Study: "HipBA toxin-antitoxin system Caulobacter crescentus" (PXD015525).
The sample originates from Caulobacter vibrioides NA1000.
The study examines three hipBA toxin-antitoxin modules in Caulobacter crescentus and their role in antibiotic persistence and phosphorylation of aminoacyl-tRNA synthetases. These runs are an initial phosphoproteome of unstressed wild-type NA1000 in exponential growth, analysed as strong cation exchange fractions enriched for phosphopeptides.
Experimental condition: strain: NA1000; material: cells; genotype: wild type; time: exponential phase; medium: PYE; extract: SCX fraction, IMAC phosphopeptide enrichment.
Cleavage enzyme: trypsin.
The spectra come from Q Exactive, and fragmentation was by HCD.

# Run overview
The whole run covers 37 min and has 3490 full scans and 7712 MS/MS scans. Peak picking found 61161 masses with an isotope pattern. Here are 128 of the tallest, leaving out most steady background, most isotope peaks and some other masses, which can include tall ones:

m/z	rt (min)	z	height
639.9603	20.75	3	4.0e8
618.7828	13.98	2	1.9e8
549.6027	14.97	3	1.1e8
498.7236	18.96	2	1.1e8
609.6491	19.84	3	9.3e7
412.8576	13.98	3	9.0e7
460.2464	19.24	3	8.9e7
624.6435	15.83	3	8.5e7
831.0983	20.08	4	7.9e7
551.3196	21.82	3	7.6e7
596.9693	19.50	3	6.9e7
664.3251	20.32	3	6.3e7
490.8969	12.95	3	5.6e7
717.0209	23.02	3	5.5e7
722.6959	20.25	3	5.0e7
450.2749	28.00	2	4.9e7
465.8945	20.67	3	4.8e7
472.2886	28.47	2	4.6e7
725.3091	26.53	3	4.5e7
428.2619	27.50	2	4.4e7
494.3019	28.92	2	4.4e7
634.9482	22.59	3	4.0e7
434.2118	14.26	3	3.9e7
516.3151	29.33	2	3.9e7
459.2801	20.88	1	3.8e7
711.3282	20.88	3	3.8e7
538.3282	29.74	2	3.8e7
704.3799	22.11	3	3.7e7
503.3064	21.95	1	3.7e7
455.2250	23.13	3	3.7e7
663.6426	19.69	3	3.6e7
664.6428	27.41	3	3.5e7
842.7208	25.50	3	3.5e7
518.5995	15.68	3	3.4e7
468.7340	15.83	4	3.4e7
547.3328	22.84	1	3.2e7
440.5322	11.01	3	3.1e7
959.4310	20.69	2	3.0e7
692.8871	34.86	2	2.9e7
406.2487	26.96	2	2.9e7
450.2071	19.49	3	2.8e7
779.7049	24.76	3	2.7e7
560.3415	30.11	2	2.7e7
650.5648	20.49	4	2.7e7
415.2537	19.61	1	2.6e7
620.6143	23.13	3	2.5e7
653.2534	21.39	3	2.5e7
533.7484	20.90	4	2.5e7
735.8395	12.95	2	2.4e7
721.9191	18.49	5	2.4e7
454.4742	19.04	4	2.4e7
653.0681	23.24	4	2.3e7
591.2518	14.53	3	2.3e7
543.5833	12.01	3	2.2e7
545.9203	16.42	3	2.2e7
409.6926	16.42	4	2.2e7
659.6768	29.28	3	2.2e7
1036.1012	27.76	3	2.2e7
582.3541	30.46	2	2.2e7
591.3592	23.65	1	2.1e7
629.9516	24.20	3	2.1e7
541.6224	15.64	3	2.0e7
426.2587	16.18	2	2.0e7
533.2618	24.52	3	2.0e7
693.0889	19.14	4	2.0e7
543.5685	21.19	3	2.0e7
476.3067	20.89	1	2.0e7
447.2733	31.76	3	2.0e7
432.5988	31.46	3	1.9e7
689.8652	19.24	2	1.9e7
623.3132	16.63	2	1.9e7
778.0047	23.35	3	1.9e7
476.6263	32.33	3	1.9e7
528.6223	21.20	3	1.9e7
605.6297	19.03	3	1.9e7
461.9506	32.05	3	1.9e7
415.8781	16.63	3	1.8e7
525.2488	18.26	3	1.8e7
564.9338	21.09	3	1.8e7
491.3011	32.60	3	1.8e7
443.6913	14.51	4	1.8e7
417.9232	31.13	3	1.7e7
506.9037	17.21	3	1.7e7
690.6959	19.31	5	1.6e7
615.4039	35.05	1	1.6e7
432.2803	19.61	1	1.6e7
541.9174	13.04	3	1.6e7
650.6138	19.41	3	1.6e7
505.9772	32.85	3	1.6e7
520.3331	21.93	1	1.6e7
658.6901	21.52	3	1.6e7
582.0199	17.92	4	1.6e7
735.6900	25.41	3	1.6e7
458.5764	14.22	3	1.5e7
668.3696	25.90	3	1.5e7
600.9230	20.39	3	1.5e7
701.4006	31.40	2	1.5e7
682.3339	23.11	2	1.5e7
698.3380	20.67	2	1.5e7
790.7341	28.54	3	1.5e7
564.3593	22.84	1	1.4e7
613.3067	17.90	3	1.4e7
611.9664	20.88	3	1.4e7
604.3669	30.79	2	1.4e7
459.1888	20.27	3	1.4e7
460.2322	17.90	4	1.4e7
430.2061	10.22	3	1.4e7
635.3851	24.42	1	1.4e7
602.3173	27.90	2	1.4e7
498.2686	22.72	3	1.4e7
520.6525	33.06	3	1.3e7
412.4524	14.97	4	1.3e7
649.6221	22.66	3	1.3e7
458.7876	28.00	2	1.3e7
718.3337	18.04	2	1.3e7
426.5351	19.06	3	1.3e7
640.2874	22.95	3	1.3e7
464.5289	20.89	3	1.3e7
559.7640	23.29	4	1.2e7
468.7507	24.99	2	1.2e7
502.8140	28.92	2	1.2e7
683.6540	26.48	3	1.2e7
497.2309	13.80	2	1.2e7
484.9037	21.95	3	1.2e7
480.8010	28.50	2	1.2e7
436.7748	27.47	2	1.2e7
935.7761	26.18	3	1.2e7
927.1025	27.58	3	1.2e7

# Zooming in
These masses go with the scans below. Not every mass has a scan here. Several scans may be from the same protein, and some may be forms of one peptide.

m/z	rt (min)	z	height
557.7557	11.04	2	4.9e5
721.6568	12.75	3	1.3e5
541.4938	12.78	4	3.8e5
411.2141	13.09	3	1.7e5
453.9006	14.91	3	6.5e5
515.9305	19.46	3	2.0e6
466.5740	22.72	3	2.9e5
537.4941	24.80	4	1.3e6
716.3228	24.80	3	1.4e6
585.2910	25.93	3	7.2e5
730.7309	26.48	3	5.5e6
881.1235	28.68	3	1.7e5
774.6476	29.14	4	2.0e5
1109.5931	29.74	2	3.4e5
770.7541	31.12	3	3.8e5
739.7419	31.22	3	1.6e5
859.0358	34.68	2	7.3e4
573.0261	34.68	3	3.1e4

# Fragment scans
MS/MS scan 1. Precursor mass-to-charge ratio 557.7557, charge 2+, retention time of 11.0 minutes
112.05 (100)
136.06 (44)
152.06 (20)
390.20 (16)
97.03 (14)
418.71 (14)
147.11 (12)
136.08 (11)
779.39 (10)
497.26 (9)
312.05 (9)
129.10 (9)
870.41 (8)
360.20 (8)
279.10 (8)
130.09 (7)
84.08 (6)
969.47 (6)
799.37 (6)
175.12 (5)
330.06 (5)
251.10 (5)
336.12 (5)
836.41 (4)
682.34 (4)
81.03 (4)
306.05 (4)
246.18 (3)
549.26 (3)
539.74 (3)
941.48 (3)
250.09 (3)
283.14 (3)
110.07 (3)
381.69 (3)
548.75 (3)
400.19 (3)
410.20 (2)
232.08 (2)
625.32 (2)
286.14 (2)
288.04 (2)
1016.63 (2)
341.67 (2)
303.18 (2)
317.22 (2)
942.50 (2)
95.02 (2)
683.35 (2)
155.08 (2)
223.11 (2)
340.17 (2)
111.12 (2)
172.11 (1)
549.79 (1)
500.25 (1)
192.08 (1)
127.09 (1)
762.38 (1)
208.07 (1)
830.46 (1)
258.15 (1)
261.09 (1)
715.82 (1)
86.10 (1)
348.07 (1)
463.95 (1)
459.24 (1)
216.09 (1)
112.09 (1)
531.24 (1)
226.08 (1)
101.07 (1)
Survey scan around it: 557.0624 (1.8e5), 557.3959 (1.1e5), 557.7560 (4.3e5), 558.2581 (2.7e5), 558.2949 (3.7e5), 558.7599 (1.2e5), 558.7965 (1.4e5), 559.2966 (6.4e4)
Interpreted peaks:
175.12  y1+ +R
303.18  y2+ +Q
360.20  y3+ +G
497.26  y4+ +H
625.32  y5+ +Q
682.34  y6+ +G
341.67  y6++
779.39  y7+ +P
390.20  y7++
836.41  y8+ +G
418.71  y8++
279.10  b2+ +[Formyl]-SY
336.12  b3+ +G
381.69  y7-NH3++
410.20  y8-NH3++
261.09  b2-H2O+
251.10  a2+
548.75  prec-H2O++
283.14  PGQ internal
101.07  imm Q
110.07  imm H
112.09  imm R-NH3
136.08  imm Y
549.26  prec-H2O++ isotope
Best match: [Formyl]-SYGPGQHGQR
Posterior probability: 0.85
Protein: Small ribosomal subunit protein uS4 (rpsD, B8H053)

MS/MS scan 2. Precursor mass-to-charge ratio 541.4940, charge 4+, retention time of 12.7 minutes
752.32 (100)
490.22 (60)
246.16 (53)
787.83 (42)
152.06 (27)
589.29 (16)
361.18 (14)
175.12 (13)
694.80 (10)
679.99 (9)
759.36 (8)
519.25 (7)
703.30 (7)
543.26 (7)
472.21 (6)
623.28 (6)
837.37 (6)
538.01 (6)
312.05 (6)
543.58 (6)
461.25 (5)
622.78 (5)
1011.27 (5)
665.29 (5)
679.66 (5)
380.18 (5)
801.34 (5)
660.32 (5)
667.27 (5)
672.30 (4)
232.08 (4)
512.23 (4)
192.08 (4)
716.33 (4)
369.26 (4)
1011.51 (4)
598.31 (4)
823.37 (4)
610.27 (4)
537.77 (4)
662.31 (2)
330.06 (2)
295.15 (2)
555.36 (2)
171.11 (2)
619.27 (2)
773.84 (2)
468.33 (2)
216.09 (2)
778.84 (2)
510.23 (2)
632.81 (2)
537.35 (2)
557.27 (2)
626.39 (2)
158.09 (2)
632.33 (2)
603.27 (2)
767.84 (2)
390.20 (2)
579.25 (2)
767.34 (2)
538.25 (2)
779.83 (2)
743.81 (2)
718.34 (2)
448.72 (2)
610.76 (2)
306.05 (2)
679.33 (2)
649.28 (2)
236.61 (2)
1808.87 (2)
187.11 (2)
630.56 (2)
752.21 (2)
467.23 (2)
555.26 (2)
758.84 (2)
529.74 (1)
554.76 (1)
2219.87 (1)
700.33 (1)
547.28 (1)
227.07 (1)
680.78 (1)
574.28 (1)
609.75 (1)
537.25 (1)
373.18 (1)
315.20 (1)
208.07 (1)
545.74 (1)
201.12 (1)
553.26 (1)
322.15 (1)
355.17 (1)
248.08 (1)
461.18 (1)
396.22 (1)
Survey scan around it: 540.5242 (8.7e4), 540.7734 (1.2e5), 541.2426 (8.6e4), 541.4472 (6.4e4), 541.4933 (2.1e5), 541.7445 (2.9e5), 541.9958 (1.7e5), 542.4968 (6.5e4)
Interpreted peaks:
175.12  y1+ +R
246.16  y2+ +A
361.18  y3+ +D
490.22  y4+ +E
589.29  y5+ +V
295.15  y5++
171.11  b2+ +AV
557.27  b5+ +DRD
672.30  b6+ +D
529.74  b9++ +ETR
622.78  b11++ +AD
694.80  b13++ +SG
752.32  b14++ +D
787.83  b15++ +A
837.37  b16++ +V
158.09  y1-NH3+
472.21  y4-H2O+
236.61  y4-H2O++
743.81  b14-NH3++
623.28  b11++ isotope
Best match: AVDRDDETRADSGDAVEDAR
Posterior probability: 0.99
Protein: Flagellar hook length determination protein (CCNA_00944, A0A0H3C606)

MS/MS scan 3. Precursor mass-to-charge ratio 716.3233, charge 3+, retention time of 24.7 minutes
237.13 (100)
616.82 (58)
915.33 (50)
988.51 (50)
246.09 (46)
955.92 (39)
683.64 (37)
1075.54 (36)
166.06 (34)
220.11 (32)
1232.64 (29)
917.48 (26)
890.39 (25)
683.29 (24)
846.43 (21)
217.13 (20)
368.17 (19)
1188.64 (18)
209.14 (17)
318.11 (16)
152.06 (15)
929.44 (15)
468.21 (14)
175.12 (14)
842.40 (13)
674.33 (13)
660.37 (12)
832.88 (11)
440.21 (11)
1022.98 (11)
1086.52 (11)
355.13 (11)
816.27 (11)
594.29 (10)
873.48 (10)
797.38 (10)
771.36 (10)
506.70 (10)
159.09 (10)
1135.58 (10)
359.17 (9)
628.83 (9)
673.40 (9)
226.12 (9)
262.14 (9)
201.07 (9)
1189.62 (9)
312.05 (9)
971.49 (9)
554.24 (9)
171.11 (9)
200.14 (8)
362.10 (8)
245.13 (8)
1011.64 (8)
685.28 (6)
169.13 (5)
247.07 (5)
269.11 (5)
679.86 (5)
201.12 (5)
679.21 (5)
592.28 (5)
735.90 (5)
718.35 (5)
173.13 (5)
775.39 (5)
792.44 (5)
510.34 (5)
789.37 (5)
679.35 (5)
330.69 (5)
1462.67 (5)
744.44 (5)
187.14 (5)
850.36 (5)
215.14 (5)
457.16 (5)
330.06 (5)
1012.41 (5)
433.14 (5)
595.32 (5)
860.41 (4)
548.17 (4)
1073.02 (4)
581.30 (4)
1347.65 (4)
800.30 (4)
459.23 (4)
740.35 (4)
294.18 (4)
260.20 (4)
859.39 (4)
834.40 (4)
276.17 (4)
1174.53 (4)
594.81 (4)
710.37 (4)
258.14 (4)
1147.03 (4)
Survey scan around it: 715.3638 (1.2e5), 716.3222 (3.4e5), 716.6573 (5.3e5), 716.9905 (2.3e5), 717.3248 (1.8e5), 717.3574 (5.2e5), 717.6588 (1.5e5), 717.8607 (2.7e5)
Interpreted peaks:
262.14  y2+ +DK
660.37  y5+ +REL
330.69  y5++
775.39  y6+ +D
846.43  y7+ +A
917.48  y8+ +A
459.23  y8++
988.51  y9+ +A
1135.58  y10+ +F
1232.64  y11+ +P
616.82  y11++
1347.65  y12+ +D
674.33  y12++
1462.67  y13+ +D
832.88  y15++ +AM
890.39  y16++ +D
955.92  y17++ +M
683.29  y18+++ +H
237.13  b2+ +VH
368.17  b3+ +M
554.24  b5+ +DA
685.28  b6+ +M
800.30  b7+ +D
915.33  b8+ +D
506.70  b9++ +P
971.49  y9-NH3+
209.14  a2+
247.07  MD internal
269.11  HM internal
318.11  MDA internal
362.10  MDD internal
433.14  DAMD internal
683.64  y18+++ isotope
Best match: VHMDAMDDPFAAADRELDK
Posterior probability: 0.99
Protein: Metallophosphatase domain protein (CCNA_03353, A0A0H3CEN8)

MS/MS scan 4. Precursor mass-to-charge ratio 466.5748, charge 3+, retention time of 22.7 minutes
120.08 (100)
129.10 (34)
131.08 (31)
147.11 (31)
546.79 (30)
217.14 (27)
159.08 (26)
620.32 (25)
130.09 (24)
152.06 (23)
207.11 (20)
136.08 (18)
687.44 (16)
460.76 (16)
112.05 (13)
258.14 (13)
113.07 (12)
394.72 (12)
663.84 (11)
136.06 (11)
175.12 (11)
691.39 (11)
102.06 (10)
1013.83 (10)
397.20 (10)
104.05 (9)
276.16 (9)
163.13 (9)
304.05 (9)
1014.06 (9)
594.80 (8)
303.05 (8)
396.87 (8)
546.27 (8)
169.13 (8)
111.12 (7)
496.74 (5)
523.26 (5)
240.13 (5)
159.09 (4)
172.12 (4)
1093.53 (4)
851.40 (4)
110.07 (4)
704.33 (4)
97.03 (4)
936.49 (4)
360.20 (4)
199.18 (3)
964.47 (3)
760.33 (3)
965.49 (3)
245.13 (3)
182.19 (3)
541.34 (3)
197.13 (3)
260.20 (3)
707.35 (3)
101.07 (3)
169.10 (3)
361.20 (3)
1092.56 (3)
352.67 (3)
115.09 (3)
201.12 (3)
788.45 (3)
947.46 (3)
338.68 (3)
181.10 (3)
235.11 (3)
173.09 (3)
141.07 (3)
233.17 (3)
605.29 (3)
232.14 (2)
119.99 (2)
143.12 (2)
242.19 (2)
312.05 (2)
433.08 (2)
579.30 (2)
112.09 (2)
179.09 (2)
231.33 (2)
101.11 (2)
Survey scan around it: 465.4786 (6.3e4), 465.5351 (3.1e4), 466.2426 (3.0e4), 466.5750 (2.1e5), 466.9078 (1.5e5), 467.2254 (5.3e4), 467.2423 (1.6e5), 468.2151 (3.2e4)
Interpreted peaks:
147.11  y1+ +K
276.16  y2+ +E
460.76  y7++
1092.56  y9+ +GD
546.79  y9++
620.32  y10++ +F
663.84  y11++ +S
159.08  b2+ +AS
129.10  y1-H2O+
130.09  y1-NH3+
258.14  y2-H2O+
141.07  b2-H2O+
131.08  a2+
207.11  SF-CO internal
235.11  SF internal
101.11  imm K
102.06  imm E
112.09  imm R-NH3
120.08  imm F
Best match: ASFGDDRIFIEK
Posterior probability: 0.98
Protein: propionyl-CoA carboxylase (CCNA_02261, A0A0H3CA85)

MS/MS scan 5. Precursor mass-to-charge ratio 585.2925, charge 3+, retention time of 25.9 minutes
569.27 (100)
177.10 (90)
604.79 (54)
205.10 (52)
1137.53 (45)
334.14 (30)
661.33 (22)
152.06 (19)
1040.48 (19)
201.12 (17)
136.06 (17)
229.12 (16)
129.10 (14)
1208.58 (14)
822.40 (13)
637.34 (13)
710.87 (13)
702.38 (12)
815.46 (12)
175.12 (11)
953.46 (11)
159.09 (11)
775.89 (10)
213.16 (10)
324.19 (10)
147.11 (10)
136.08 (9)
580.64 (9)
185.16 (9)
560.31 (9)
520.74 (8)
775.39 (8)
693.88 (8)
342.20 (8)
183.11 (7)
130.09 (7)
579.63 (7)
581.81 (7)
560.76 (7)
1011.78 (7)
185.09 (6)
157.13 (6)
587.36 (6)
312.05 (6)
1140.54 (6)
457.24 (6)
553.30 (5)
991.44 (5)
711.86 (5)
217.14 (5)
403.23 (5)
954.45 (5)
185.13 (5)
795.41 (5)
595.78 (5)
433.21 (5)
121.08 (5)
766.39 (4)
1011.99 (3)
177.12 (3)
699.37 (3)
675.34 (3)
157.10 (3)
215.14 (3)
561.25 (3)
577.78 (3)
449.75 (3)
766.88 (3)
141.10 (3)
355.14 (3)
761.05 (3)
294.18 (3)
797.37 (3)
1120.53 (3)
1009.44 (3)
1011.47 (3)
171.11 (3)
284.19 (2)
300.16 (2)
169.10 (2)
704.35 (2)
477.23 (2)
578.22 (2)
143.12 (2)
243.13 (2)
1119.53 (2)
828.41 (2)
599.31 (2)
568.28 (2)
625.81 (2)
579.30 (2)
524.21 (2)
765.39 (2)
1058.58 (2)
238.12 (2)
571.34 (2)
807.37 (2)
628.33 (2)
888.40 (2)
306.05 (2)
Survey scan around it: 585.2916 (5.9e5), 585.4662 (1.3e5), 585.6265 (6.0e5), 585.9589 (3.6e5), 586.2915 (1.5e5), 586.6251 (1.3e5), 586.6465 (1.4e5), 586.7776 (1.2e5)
Interpreted peaks:
147.11  y1+ +K
560.31  y4+ +RQE
675.34  y5+ +D
822.40  y6+ +F
953.46  y7+ +M
477.23  y7++
1040.48  y8+ +S
520.74  y8++
1137.53  y9+ +P
569.27  y9++
1208.58  y10+ +A
604.79  y10++
661.33  y11++ +I
710.87  y12++ +V
775.39  y13++ +E
205.10  b2+ +GF
334.14  b3+ +E
433.21  b4+ +V
129.10  y1-H2O+
130.09  y1-NH3+
1119.53  y9-H2O+
595.78  y10-H2O++
766.88  y13-NH3++
599.31  b6-H2O+
177.10  a2+
141.10  AP-CO internal
157.10  PS-CO internal
157.13  IA-CO internal
169.10  AP internal
185.09  PS internal
185.13  IA internal
185.16  VI-CO internal
201.12  EV-CO internal
213.16  VI internal
229.12  EV internal
284.19  VIA internal
324.19  EVI-H2O internal
342.20  EVI internal
775.89  y13++ isotope
1120.53  y9-H2O+ isotope
Best match: GFEVIAPSMFDRQEK
Posterior probability: 0.65
Alternatives: GFEVLAPSMFDRQEK (0.30)
Leucine and isoleucine cannot be told apart here.
Protein: Carboxymethylenebutenolidase (CCNA_00511, A0A0H3C611)

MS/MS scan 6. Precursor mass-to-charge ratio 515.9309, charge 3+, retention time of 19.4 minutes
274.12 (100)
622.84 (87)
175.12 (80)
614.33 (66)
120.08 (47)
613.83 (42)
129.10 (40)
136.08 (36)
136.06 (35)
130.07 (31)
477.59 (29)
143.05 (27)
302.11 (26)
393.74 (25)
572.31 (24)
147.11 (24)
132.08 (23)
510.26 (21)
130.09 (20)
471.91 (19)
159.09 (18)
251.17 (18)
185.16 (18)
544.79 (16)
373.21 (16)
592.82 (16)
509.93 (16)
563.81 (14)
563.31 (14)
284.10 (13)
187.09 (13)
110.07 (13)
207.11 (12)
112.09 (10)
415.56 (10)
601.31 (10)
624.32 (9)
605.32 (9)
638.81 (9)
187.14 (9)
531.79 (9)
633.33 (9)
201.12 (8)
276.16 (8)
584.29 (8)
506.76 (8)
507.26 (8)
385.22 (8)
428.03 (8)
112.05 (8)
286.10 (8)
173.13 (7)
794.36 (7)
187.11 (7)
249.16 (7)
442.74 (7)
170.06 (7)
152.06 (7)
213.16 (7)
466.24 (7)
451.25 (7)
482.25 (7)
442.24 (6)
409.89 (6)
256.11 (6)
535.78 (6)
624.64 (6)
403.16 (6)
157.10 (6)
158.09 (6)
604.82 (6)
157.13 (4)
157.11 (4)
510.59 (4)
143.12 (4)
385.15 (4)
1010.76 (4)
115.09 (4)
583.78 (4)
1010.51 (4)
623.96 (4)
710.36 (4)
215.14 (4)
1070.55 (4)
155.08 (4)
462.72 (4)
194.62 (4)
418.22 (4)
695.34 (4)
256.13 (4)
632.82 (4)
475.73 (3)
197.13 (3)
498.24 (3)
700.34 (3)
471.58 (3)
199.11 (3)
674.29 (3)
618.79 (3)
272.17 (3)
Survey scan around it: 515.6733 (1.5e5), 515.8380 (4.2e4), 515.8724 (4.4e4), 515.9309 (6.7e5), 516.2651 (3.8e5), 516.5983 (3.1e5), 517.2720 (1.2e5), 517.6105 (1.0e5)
Interpreted peaks:
175.12  y1+ +R
251.17  y4++ +GLR
393.74  y6++ +RE
451.25  y7++ +D
572.31  y9++ +LE
622.84  y10++ +T
415.56  y10+++
477.59  y11+++ +W
302.11  b2+ +DW
403.16  b3+ +T
157.11  y1-H2O+
158.09  y1-NH3+
385.22  y6-NH3++
442.24  y7-H2O++
442.74  y7-NH3++
506.76  y8-H2O++
507.26  y8-NH3++
563.31  y9-H2O++
563.81  y9-NH3++
613.83  y10-H2O++
614.33  y10-NH3++
284.10  b2-H2O+
385.15  b3-H2O+
274.12  a2+
509.93  prec-H2O+++
510.26  prec-NH3+++
187.14  TL-CO internal
197.13  TL-H2O internal
215.14  TL internal
112.09  imm R-NH3
159.09  imm W
Best match: DWTLEDREGLRR
Posterior probability: 0.99
Protein: Glutamate--cysteine ligase (CCNA_03527, A0A0H3CDJ0)

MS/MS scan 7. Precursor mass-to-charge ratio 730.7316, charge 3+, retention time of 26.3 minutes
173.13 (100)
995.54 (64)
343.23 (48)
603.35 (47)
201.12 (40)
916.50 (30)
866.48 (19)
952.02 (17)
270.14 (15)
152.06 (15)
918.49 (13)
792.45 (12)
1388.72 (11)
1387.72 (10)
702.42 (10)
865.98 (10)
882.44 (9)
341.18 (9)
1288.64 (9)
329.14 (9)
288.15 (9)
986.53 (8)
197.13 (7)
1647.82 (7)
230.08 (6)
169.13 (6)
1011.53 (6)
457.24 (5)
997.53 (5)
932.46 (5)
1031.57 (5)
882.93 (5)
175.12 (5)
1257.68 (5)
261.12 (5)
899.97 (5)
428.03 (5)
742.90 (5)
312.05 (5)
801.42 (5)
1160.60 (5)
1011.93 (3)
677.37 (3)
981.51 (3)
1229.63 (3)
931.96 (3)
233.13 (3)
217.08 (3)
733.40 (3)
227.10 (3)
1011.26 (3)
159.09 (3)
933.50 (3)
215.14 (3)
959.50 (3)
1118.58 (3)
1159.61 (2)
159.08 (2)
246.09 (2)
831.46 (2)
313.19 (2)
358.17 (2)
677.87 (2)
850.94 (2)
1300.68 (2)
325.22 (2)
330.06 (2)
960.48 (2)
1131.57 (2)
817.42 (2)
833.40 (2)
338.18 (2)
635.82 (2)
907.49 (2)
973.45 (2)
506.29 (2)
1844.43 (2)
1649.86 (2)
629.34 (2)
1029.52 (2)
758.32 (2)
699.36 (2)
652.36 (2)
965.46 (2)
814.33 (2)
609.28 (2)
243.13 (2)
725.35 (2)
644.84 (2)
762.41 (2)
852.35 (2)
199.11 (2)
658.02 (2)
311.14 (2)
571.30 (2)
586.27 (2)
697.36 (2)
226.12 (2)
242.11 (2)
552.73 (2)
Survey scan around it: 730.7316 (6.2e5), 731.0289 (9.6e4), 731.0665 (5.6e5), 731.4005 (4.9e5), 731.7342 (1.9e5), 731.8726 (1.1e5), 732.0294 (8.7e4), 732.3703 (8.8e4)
Interpreted peaks:
343.23  y3+ +PVK
506.29  y4+ +Y
603.35  y5+ +P
702.42  y6+ +V
831.46  y7+ +E
918.49  y8+ +S
1031.57  y9+ +L
1160.60  y10+ +E
1257.68  y11+ +P
629.34  y11++
742.90  y13++ +RA
792.45  y14++ +V
865.98  y15++ +F
916.50  y16++ +T
952.02  y17++ +A
995.54  y18++ +S
201.12  b2+ +SL
288.15  b3+ +S
933.50  b9+
1159.61  b11+ +PE
325.22  y3-H2O+
907.49  y16-H2O++
986.53  y18-H2O++
270.14  b3-H2O+
341.18  b4-H2O+
571.30  b11-H2O++
173.13  a2+
159.08  SA internal
169.13  VP-CO internal
197.13  VP internal
199.11  PE-CO internal
215.14  EL-CO internal
217.08  SE internal
227.10  PE internal
233.13  PY-CO internal
243.13  EL internal
261.12  PY internal
358.17  PYP internal
457.24  VPYP internal
866.48  y15++ isotope
Best match: SLSATFVRAPELSEVPYPVK
Posterior probability: 0.99
Protein: Small ribosomal subunit protein uS4 (rpsD, B8H053)

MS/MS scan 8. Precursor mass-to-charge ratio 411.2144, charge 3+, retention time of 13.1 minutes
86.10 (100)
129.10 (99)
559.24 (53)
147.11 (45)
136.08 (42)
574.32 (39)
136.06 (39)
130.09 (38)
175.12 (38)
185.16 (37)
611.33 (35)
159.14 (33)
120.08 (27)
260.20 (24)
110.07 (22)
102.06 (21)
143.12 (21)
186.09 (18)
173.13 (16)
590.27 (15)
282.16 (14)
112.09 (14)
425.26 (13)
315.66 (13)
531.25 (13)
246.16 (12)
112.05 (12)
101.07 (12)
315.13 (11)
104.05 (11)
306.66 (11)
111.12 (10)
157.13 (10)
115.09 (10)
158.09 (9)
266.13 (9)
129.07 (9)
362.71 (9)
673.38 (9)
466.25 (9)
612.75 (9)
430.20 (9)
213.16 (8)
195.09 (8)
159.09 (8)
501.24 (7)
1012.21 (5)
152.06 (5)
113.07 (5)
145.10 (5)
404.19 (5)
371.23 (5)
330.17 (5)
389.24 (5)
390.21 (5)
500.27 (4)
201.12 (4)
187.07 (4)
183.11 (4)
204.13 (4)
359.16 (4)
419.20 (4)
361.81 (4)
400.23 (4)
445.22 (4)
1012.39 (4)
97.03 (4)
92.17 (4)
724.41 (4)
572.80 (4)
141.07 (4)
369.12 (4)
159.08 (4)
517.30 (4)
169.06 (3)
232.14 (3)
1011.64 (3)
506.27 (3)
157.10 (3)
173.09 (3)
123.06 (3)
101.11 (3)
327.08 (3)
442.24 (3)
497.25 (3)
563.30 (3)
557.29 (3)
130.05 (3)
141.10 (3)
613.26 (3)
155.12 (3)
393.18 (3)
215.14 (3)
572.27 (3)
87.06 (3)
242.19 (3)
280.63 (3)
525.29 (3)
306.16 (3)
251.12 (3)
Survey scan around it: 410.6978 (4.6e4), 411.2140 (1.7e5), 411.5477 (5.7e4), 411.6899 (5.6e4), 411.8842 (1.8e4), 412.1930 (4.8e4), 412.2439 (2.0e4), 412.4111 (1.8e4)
Interpreted peaks:
147.11  y1+ +K
260.20  y2+ +L
389.24  y3+ +E
517.30  y4+ +Q
574.32  y5+ +G
673.38  y6+ +V
572.80  y10++
359.16  b3+ +SDR
430.20  b4+ +A
559.24  b5+ +E
129.10  y1-H2O+
130.09  y1-NH3+
242.19  y2-H2O+
371.23  y3-H2O+
500.27  y4-NH3+
557.29  y5-NH3+
531.25  a5+
315.13  GQE internal
86.10  imm L/I
101.07  imm Q
101.11  imm K
102.06  imm E
112.09  imm R-NH3
Best match: SDRAEVGQELK
Posterior probability: 0.99
Protein: Cbb3-type cytochrome c oxidase subunit (ccoP, A0A0H3C806)

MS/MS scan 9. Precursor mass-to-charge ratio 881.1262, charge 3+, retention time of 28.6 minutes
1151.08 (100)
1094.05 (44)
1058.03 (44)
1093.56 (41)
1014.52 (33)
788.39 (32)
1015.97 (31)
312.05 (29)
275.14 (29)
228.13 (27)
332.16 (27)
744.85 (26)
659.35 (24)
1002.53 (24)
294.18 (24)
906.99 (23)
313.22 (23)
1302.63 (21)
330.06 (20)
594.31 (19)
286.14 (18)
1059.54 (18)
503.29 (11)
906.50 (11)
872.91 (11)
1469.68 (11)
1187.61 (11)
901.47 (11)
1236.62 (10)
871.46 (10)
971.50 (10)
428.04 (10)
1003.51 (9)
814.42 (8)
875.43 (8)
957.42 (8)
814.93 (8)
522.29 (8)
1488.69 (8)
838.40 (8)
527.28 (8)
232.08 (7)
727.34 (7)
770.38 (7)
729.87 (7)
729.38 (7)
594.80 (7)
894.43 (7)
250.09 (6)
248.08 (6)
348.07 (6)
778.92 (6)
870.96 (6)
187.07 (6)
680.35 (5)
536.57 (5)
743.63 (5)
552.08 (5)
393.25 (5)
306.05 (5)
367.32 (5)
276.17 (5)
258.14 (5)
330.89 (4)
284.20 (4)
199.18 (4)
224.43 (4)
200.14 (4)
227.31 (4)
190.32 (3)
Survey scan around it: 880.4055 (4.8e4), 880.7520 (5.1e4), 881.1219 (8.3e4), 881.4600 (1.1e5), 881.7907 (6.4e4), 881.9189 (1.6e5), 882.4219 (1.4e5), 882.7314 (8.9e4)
Interpreted peaks:
276.17  y2+ +TR
503.29  y4+ +LN
729.38  y13++
778.92  y14++ +V
814.42  y15++ +A
870.96  y16++ +L
906.50  y17++ +A
1058.03  y20++ +SSE
1093.56  y21++ +A
1151.08  y22++ +D
228.13  b3+ +GLG
527.28  b6+ +IDA
1014.52  b11+
1003.51  b21-H2O++
200.14  a3+
284.20  LGI internal
286.14  GID internal
871.46  y16++ isotope
Best match: GLGIDASSEALAVARENAANLDLNTR
Posterior probability: 0.90
Protein: Release factor glutamine methyltransferase (prmC, Q9A9T7)

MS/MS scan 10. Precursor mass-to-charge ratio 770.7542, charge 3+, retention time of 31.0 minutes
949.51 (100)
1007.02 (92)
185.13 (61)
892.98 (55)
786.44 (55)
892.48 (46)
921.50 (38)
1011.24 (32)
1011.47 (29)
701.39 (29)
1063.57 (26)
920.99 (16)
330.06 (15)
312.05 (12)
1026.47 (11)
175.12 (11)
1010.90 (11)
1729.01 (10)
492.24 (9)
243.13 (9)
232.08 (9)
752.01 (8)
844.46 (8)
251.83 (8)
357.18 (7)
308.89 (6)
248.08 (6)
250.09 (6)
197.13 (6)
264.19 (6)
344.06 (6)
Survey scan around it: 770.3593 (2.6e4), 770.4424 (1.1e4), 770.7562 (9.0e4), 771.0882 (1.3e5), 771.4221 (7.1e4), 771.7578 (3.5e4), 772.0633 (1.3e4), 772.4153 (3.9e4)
Interpreted peaks:
175.12  y1+ +R
701.39  y12++
786.44  y14++ +GL
892.48  y16++ +PD
920.99  y17++ +G
949.51  y18++ +G
1007.02  y19++ +D
1063.57  y20++ +L
185.13  b2+ +LA
243.13  EL internal
357.18  ALDG internal
892.98  y16++ isotope
Best match: LALDGGPDGLAAYRELAPEILR
Posterior probability: 0.90
Protein: Release factor glutamine methyltransferase (prmC, Q9A9T7)

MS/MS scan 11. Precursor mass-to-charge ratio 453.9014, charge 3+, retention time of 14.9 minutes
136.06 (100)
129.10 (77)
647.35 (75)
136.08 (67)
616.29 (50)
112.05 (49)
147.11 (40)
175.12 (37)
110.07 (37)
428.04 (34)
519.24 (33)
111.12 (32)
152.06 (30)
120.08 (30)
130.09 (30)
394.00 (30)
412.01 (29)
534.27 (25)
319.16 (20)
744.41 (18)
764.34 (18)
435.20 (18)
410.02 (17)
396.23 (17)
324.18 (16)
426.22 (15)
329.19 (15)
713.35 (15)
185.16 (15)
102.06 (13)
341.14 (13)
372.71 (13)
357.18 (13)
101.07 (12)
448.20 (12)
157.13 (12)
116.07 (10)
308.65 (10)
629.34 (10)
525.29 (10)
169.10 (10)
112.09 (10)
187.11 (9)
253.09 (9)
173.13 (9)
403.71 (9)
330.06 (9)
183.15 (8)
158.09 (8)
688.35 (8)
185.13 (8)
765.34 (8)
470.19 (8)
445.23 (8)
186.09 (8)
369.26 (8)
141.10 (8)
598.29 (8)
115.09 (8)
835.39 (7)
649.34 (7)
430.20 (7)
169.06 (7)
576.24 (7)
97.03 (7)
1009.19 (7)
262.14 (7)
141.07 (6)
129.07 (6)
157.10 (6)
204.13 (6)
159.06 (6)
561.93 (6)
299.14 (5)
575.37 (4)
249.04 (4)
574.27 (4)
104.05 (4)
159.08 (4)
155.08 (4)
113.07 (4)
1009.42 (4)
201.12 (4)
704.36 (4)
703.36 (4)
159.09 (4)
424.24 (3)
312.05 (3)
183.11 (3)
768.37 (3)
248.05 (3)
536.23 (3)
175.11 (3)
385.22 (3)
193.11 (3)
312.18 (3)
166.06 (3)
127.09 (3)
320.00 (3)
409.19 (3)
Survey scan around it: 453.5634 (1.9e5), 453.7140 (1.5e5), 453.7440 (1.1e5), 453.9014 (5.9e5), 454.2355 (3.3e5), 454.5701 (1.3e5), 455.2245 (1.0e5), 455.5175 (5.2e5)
Interpreted peaks:
147.11  y1+ +K
262.14  y2+ +D
319.16  y3+ +G
448.20  y4+ +E
519.24  y5+ +A
616.29  y6+ +P
308.65  y6++
713.35  y7+ +P
357.18  y7++
574.27  y10++ +RYD
369.26  b3+ +LVR
647.35  b5+ +YD
324.18  b5++
744.41  b6+ +P
372.71  b6++
129.10  y1-H2O+
130.09  y1-NH3+
430.20  y4-H2O+
598.29  y6-H2O+
629.34  b5-H2O+
185.16  a2+
435.20  RYD internal
470.19  PAEGD internal
534.27  VRYD internal
102.06  imm E
112.09  imm R-NH3
136.08  imm Y
Best match: LVRYDPPAEGDK
Posterior probability: 0.99
Protein: propionyl-CoA carboxylase (CCNA_02261, A0A0H3CA85)

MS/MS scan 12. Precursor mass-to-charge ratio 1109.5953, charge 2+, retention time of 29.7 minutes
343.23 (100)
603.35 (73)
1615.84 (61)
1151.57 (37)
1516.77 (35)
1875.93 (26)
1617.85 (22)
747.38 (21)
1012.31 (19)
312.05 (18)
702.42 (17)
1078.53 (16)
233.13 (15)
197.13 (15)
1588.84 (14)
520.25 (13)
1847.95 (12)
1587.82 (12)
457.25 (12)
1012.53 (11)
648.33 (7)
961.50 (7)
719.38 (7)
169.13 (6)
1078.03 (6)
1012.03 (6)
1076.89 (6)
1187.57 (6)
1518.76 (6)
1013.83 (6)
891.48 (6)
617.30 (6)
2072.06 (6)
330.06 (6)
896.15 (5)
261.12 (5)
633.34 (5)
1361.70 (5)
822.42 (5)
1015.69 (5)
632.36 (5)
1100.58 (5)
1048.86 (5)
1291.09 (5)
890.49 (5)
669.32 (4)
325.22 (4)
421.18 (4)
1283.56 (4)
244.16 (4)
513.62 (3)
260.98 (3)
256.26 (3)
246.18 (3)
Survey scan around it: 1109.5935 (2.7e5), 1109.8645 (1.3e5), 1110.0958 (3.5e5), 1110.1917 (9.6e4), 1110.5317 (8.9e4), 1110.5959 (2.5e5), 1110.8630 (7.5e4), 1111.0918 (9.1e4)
Interpreted peaks:
246.18  y2+ +VK
343.23  y3+ +P
603.35  y5+ +PY
702.42  y6+ +V
890.49  b8+
961.50  b9+ +A
1516.77  b14+
1615.84  b15+ +V
1875.93  b17+ +PY
2072.06  b19+ +PV
325.22  y3-H2O+
617.30  b6-H2O+
1847.95  a17+
1100.58  prec-H2O++
169.13  VP-CO internal
197.13  VP internal
233.13  PY-CO internal
261.12  PY internal
457.25  VPYP internal
Best match: [Formyl]-SLSATFVRAPELSEVPYPVK
Posterior probability: 0.30
Protein: Small ribosomal subunit protein uS4 (rpsD, B8H053), if the peptide is right

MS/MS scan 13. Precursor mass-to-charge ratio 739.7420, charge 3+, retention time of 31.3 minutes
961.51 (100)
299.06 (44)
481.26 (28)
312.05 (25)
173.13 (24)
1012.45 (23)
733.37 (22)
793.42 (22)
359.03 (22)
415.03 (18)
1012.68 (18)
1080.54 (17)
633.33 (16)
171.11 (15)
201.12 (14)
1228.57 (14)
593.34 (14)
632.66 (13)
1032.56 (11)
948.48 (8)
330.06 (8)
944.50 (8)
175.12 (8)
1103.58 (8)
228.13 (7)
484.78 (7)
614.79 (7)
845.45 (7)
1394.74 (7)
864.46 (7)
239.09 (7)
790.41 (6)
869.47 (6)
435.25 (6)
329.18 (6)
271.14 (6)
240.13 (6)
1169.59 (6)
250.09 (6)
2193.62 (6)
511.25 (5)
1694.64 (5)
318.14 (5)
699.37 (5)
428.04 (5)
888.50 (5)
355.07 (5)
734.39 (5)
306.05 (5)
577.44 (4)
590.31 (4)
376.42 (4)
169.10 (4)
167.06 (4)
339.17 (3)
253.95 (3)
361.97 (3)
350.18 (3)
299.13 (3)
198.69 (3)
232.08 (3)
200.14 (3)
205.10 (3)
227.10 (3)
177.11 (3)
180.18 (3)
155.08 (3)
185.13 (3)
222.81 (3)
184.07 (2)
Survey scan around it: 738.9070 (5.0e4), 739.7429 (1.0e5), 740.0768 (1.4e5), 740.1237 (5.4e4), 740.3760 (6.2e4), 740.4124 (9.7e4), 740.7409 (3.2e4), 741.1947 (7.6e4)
Interpreted peaks:
175.12  y1+ +R
593.34  y5+
793.42  y7+ +AE
864.46  y8+ +A
961.51  y9+ +P
481.26  y9++
1103.58  y11+ +AA
171.11  b2+ +AV
240.13  AAP internal
271.14  QAA internal
329.18  TVQ internal
Best match: AVLNGLAFTVQAAPAAEGFTIR
Posterior probability: 0.90
Protein: propionyl-CoA carboxylase (CCNA_02261, A0A0H3CA85)

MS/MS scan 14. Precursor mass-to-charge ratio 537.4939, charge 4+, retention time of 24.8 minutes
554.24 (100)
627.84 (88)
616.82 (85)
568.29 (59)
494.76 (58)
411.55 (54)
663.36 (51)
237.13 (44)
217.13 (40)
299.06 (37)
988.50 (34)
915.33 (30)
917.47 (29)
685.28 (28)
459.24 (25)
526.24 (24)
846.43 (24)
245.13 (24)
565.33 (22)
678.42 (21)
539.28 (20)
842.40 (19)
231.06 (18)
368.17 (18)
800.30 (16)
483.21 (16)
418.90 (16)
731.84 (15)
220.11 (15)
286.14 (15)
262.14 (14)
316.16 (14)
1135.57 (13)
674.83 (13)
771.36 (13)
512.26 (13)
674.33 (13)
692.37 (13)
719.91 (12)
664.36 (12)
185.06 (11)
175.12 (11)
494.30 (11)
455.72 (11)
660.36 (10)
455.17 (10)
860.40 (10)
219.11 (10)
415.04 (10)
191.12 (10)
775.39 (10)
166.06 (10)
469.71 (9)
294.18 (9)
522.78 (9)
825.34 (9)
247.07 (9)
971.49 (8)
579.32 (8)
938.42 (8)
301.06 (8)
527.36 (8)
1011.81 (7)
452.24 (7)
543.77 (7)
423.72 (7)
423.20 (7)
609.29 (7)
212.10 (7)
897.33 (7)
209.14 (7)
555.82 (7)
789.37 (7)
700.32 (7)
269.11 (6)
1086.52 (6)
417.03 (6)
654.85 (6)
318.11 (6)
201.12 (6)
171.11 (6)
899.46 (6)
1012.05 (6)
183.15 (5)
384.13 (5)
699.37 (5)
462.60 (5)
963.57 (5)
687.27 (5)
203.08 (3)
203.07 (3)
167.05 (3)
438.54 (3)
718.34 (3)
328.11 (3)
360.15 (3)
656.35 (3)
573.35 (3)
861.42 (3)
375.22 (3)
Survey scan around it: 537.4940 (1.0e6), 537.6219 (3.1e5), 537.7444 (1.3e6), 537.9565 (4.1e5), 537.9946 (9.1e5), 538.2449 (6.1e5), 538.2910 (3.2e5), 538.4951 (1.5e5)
The same neutral mass as scan 3, at another charge and at about the same time. Recurring here: scan 3's y6+, y7+, y8+, y8++, y9+, y10+, y11++ and y12++.
Interpreted peaks:
262.14  y2+ +DK
375.22  y3+ +L
660.36  y5+ +RE
775.39  y6+ +D
846.43  y7+ +A
423.72  y7++
917.47  y8+ +A
459.24  y8++
988.50  y9+ +A
494.76  y9++
1135.57  y10+ +F
568.29  y10++
616.82  y11++ +P
411.55  y11+++
674.33  y12++ +D
731.84  y13++ +D
237.13  b2+ +VH
368.17  b3+ +M
554.24  b5+ +DA
685.28  b6+ +M
915.33  b8+ +DD
899.46  y8-H2O+
897.33  b8-H2O+
209.14  a2+
526.24  a5+
191.12  FA-CO internal
203.07  DD-CO internal
203.08  AM internal
217.13  PF-CO internal
219.11  FA internal
231.06  DD internal
245.13  PF internal
247.07  MD internal
269.11  HM internal
316.16  PFA internal
318.11  MDA internal
328.11  DDP internal
360.15  DPF internal
384.13  HMD internal
455.17  HMDA internal
674.83  y12++ isotope
Best match: VHMDAMDDPFAAADRELDK
Posterior probability: 0.99
Protein: Metallophosphatase domain protein (CCNA_03353, A0A0H3CEN8)

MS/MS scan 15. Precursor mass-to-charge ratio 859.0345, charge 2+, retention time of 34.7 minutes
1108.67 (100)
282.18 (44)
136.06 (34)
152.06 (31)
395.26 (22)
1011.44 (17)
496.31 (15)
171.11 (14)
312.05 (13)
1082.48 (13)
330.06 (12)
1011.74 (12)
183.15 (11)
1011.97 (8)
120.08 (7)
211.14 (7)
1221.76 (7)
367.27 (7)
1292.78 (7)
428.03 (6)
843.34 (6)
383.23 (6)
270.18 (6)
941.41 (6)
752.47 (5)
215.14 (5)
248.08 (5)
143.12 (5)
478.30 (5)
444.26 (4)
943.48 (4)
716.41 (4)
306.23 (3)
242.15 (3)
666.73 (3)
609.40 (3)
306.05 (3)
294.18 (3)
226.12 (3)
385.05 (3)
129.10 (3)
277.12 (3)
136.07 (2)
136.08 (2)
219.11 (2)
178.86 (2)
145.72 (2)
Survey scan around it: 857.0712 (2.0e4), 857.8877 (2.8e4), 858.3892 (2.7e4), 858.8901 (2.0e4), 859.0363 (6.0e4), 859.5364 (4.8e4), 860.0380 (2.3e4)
Interpreted peaks:
444.26  y4+
1108.67  y10+
1221.76  y11+ +I
1292.78  y12+ +A
215.14  b2+ +IT
496.31  b5+ +PLA
609.40  b6+ +I
294.18  b3-H2O+
478.30  b5-H2O+
282.18  PLA internal
383.23  TPLA internal
395.26  PLAI internal
Best match: ITPLAIPEVLLITPAR
Posterior probability: 0.90
Protein: dTDP-4-dehydrorhamnose 3,5-epimerase (CCNA_03748, A0A0H3CD10)

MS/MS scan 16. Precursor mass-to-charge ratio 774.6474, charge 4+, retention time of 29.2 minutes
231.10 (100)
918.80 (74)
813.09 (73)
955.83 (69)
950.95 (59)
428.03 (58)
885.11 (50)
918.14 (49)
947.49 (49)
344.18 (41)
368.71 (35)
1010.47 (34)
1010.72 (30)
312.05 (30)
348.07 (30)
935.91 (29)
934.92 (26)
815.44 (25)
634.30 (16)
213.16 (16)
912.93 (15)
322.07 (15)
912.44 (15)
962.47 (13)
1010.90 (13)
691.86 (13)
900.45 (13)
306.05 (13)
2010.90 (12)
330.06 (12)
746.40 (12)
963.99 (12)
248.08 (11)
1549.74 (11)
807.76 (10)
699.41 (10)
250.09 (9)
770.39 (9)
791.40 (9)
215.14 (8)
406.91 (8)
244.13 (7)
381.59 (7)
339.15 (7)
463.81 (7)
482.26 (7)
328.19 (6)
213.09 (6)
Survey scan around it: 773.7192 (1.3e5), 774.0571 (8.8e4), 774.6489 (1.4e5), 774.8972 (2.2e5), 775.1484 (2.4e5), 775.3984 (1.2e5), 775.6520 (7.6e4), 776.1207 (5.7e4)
Interpreted peaks:
368.71  y5++
746.40  y12++
813.09  y20+++
885.11  y22+++ +TD
918.14  y23+++ +V
955.83  y24+++ +I
231.10  b2+ +TE
344.18  b3+ +I
213.09  b2-H2O+
770.39  prec-NH3++++
Best match: TEIVTDPYRELSAEQIATLNDYLERR
Posterior probability: 0.60
Protein: Release factor glutamine methyltransferase (prmC, Q9A9T7), if the peptide is right

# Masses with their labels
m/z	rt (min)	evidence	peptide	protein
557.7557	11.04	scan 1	[Formyl]-SYGPGQHGQR	rpsD
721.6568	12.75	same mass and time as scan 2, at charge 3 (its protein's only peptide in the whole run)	AVDRDDETRADSGDAVEDAR	Flagellar hook length determination protein (A0A0H3C606) (rests on one peptide)
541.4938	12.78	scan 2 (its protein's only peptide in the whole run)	AVDRDDETRADSGDAVEDAR	Flagellar hook length determination protein (A0A0H3C606) (rests on one peptide)
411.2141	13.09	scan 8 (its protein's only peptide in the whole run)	SDRAEVGQELK	ccoP (rests on one peptide)
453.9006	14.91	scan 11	LVRYDPPAEGDK	propionyl-CoA carboxylase (A0A0H3CA85)
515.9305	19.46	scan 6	DWTLEDREGLRR	Glutamate--cysteine ligase (A0A0H3CDJ0)
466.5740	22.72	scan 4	ASFGDDRIFIEK	propionyl-CoA carboxylase (A0A0H3CA85)
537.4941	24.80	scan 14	VHMDAMDDPFAAADRELDK	Metallophosphatase domain protein (A0A0H3CEN8)
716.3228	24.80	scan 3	VHMDAMDDPFAAADRELDK	Metallophosphatase domain protein (A0A0H3CEN8)
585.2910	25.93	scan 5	GFEVIAPSMFDRQEK (I or L uncertain)	Carboxymethylenebutenolidase (A0A0H3C611)
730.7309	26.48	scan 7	SLSATFVRAPELSEVPYPVK	rpsD
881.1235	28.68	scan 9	GLGIDASSEALAVARENAANLDLNTR	prmC
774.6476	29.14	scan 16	TEIVTDPYRELSAEQIATLNDYLERR (uncertain)	prmC, if the peptide is right
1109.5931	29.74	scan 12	[Formyl]-SLSATFVRAPELSEVPYPVK (only a guess)	rpsD, if the peptide is right
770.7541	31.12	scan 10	LALDGGPDGLAAYRELAPEILR	prmC
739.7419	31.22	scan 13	AVLNGLAFTVQAAPAAEGFTIR	propionyl-CoA carboxylase (A0A0H3CA85)
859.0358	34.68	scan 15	ITPLAIPEVLLITPAR	dTDP-4-dehydrorhamnose 3,5-epimerase (A0A0H3CD10)
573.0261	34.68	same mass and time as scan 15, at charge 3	ITPLAIPEVLLITPAR	dTDP-4-dehydrorhamnose 3,5-epimerase (A0A0H3CD10)

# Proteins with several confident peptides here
- Scans 1 and 7: 2 peptides of Small ribosomal subunit protein uS4 (rpsD, B8H053). These scans cover residues 31-40 and 174-193 of its 205 residues. Scan 12 may belong here too.
- Scans 4, 11 and 13: 3 peptides of propionyl-CoA carboxylase (CCNA_02261, A0A0H3CA85). These scans cover residues 190-201, 355-366 and 548-569 of its 669 residues.
- Scans 9 and 10: 2 peptides of Release factor glutamine methyltransferase (prmC, Q9A9T7). These scans cover residues 141-166 and 212-233 of its 289 residues. Scan 16 may belong here too.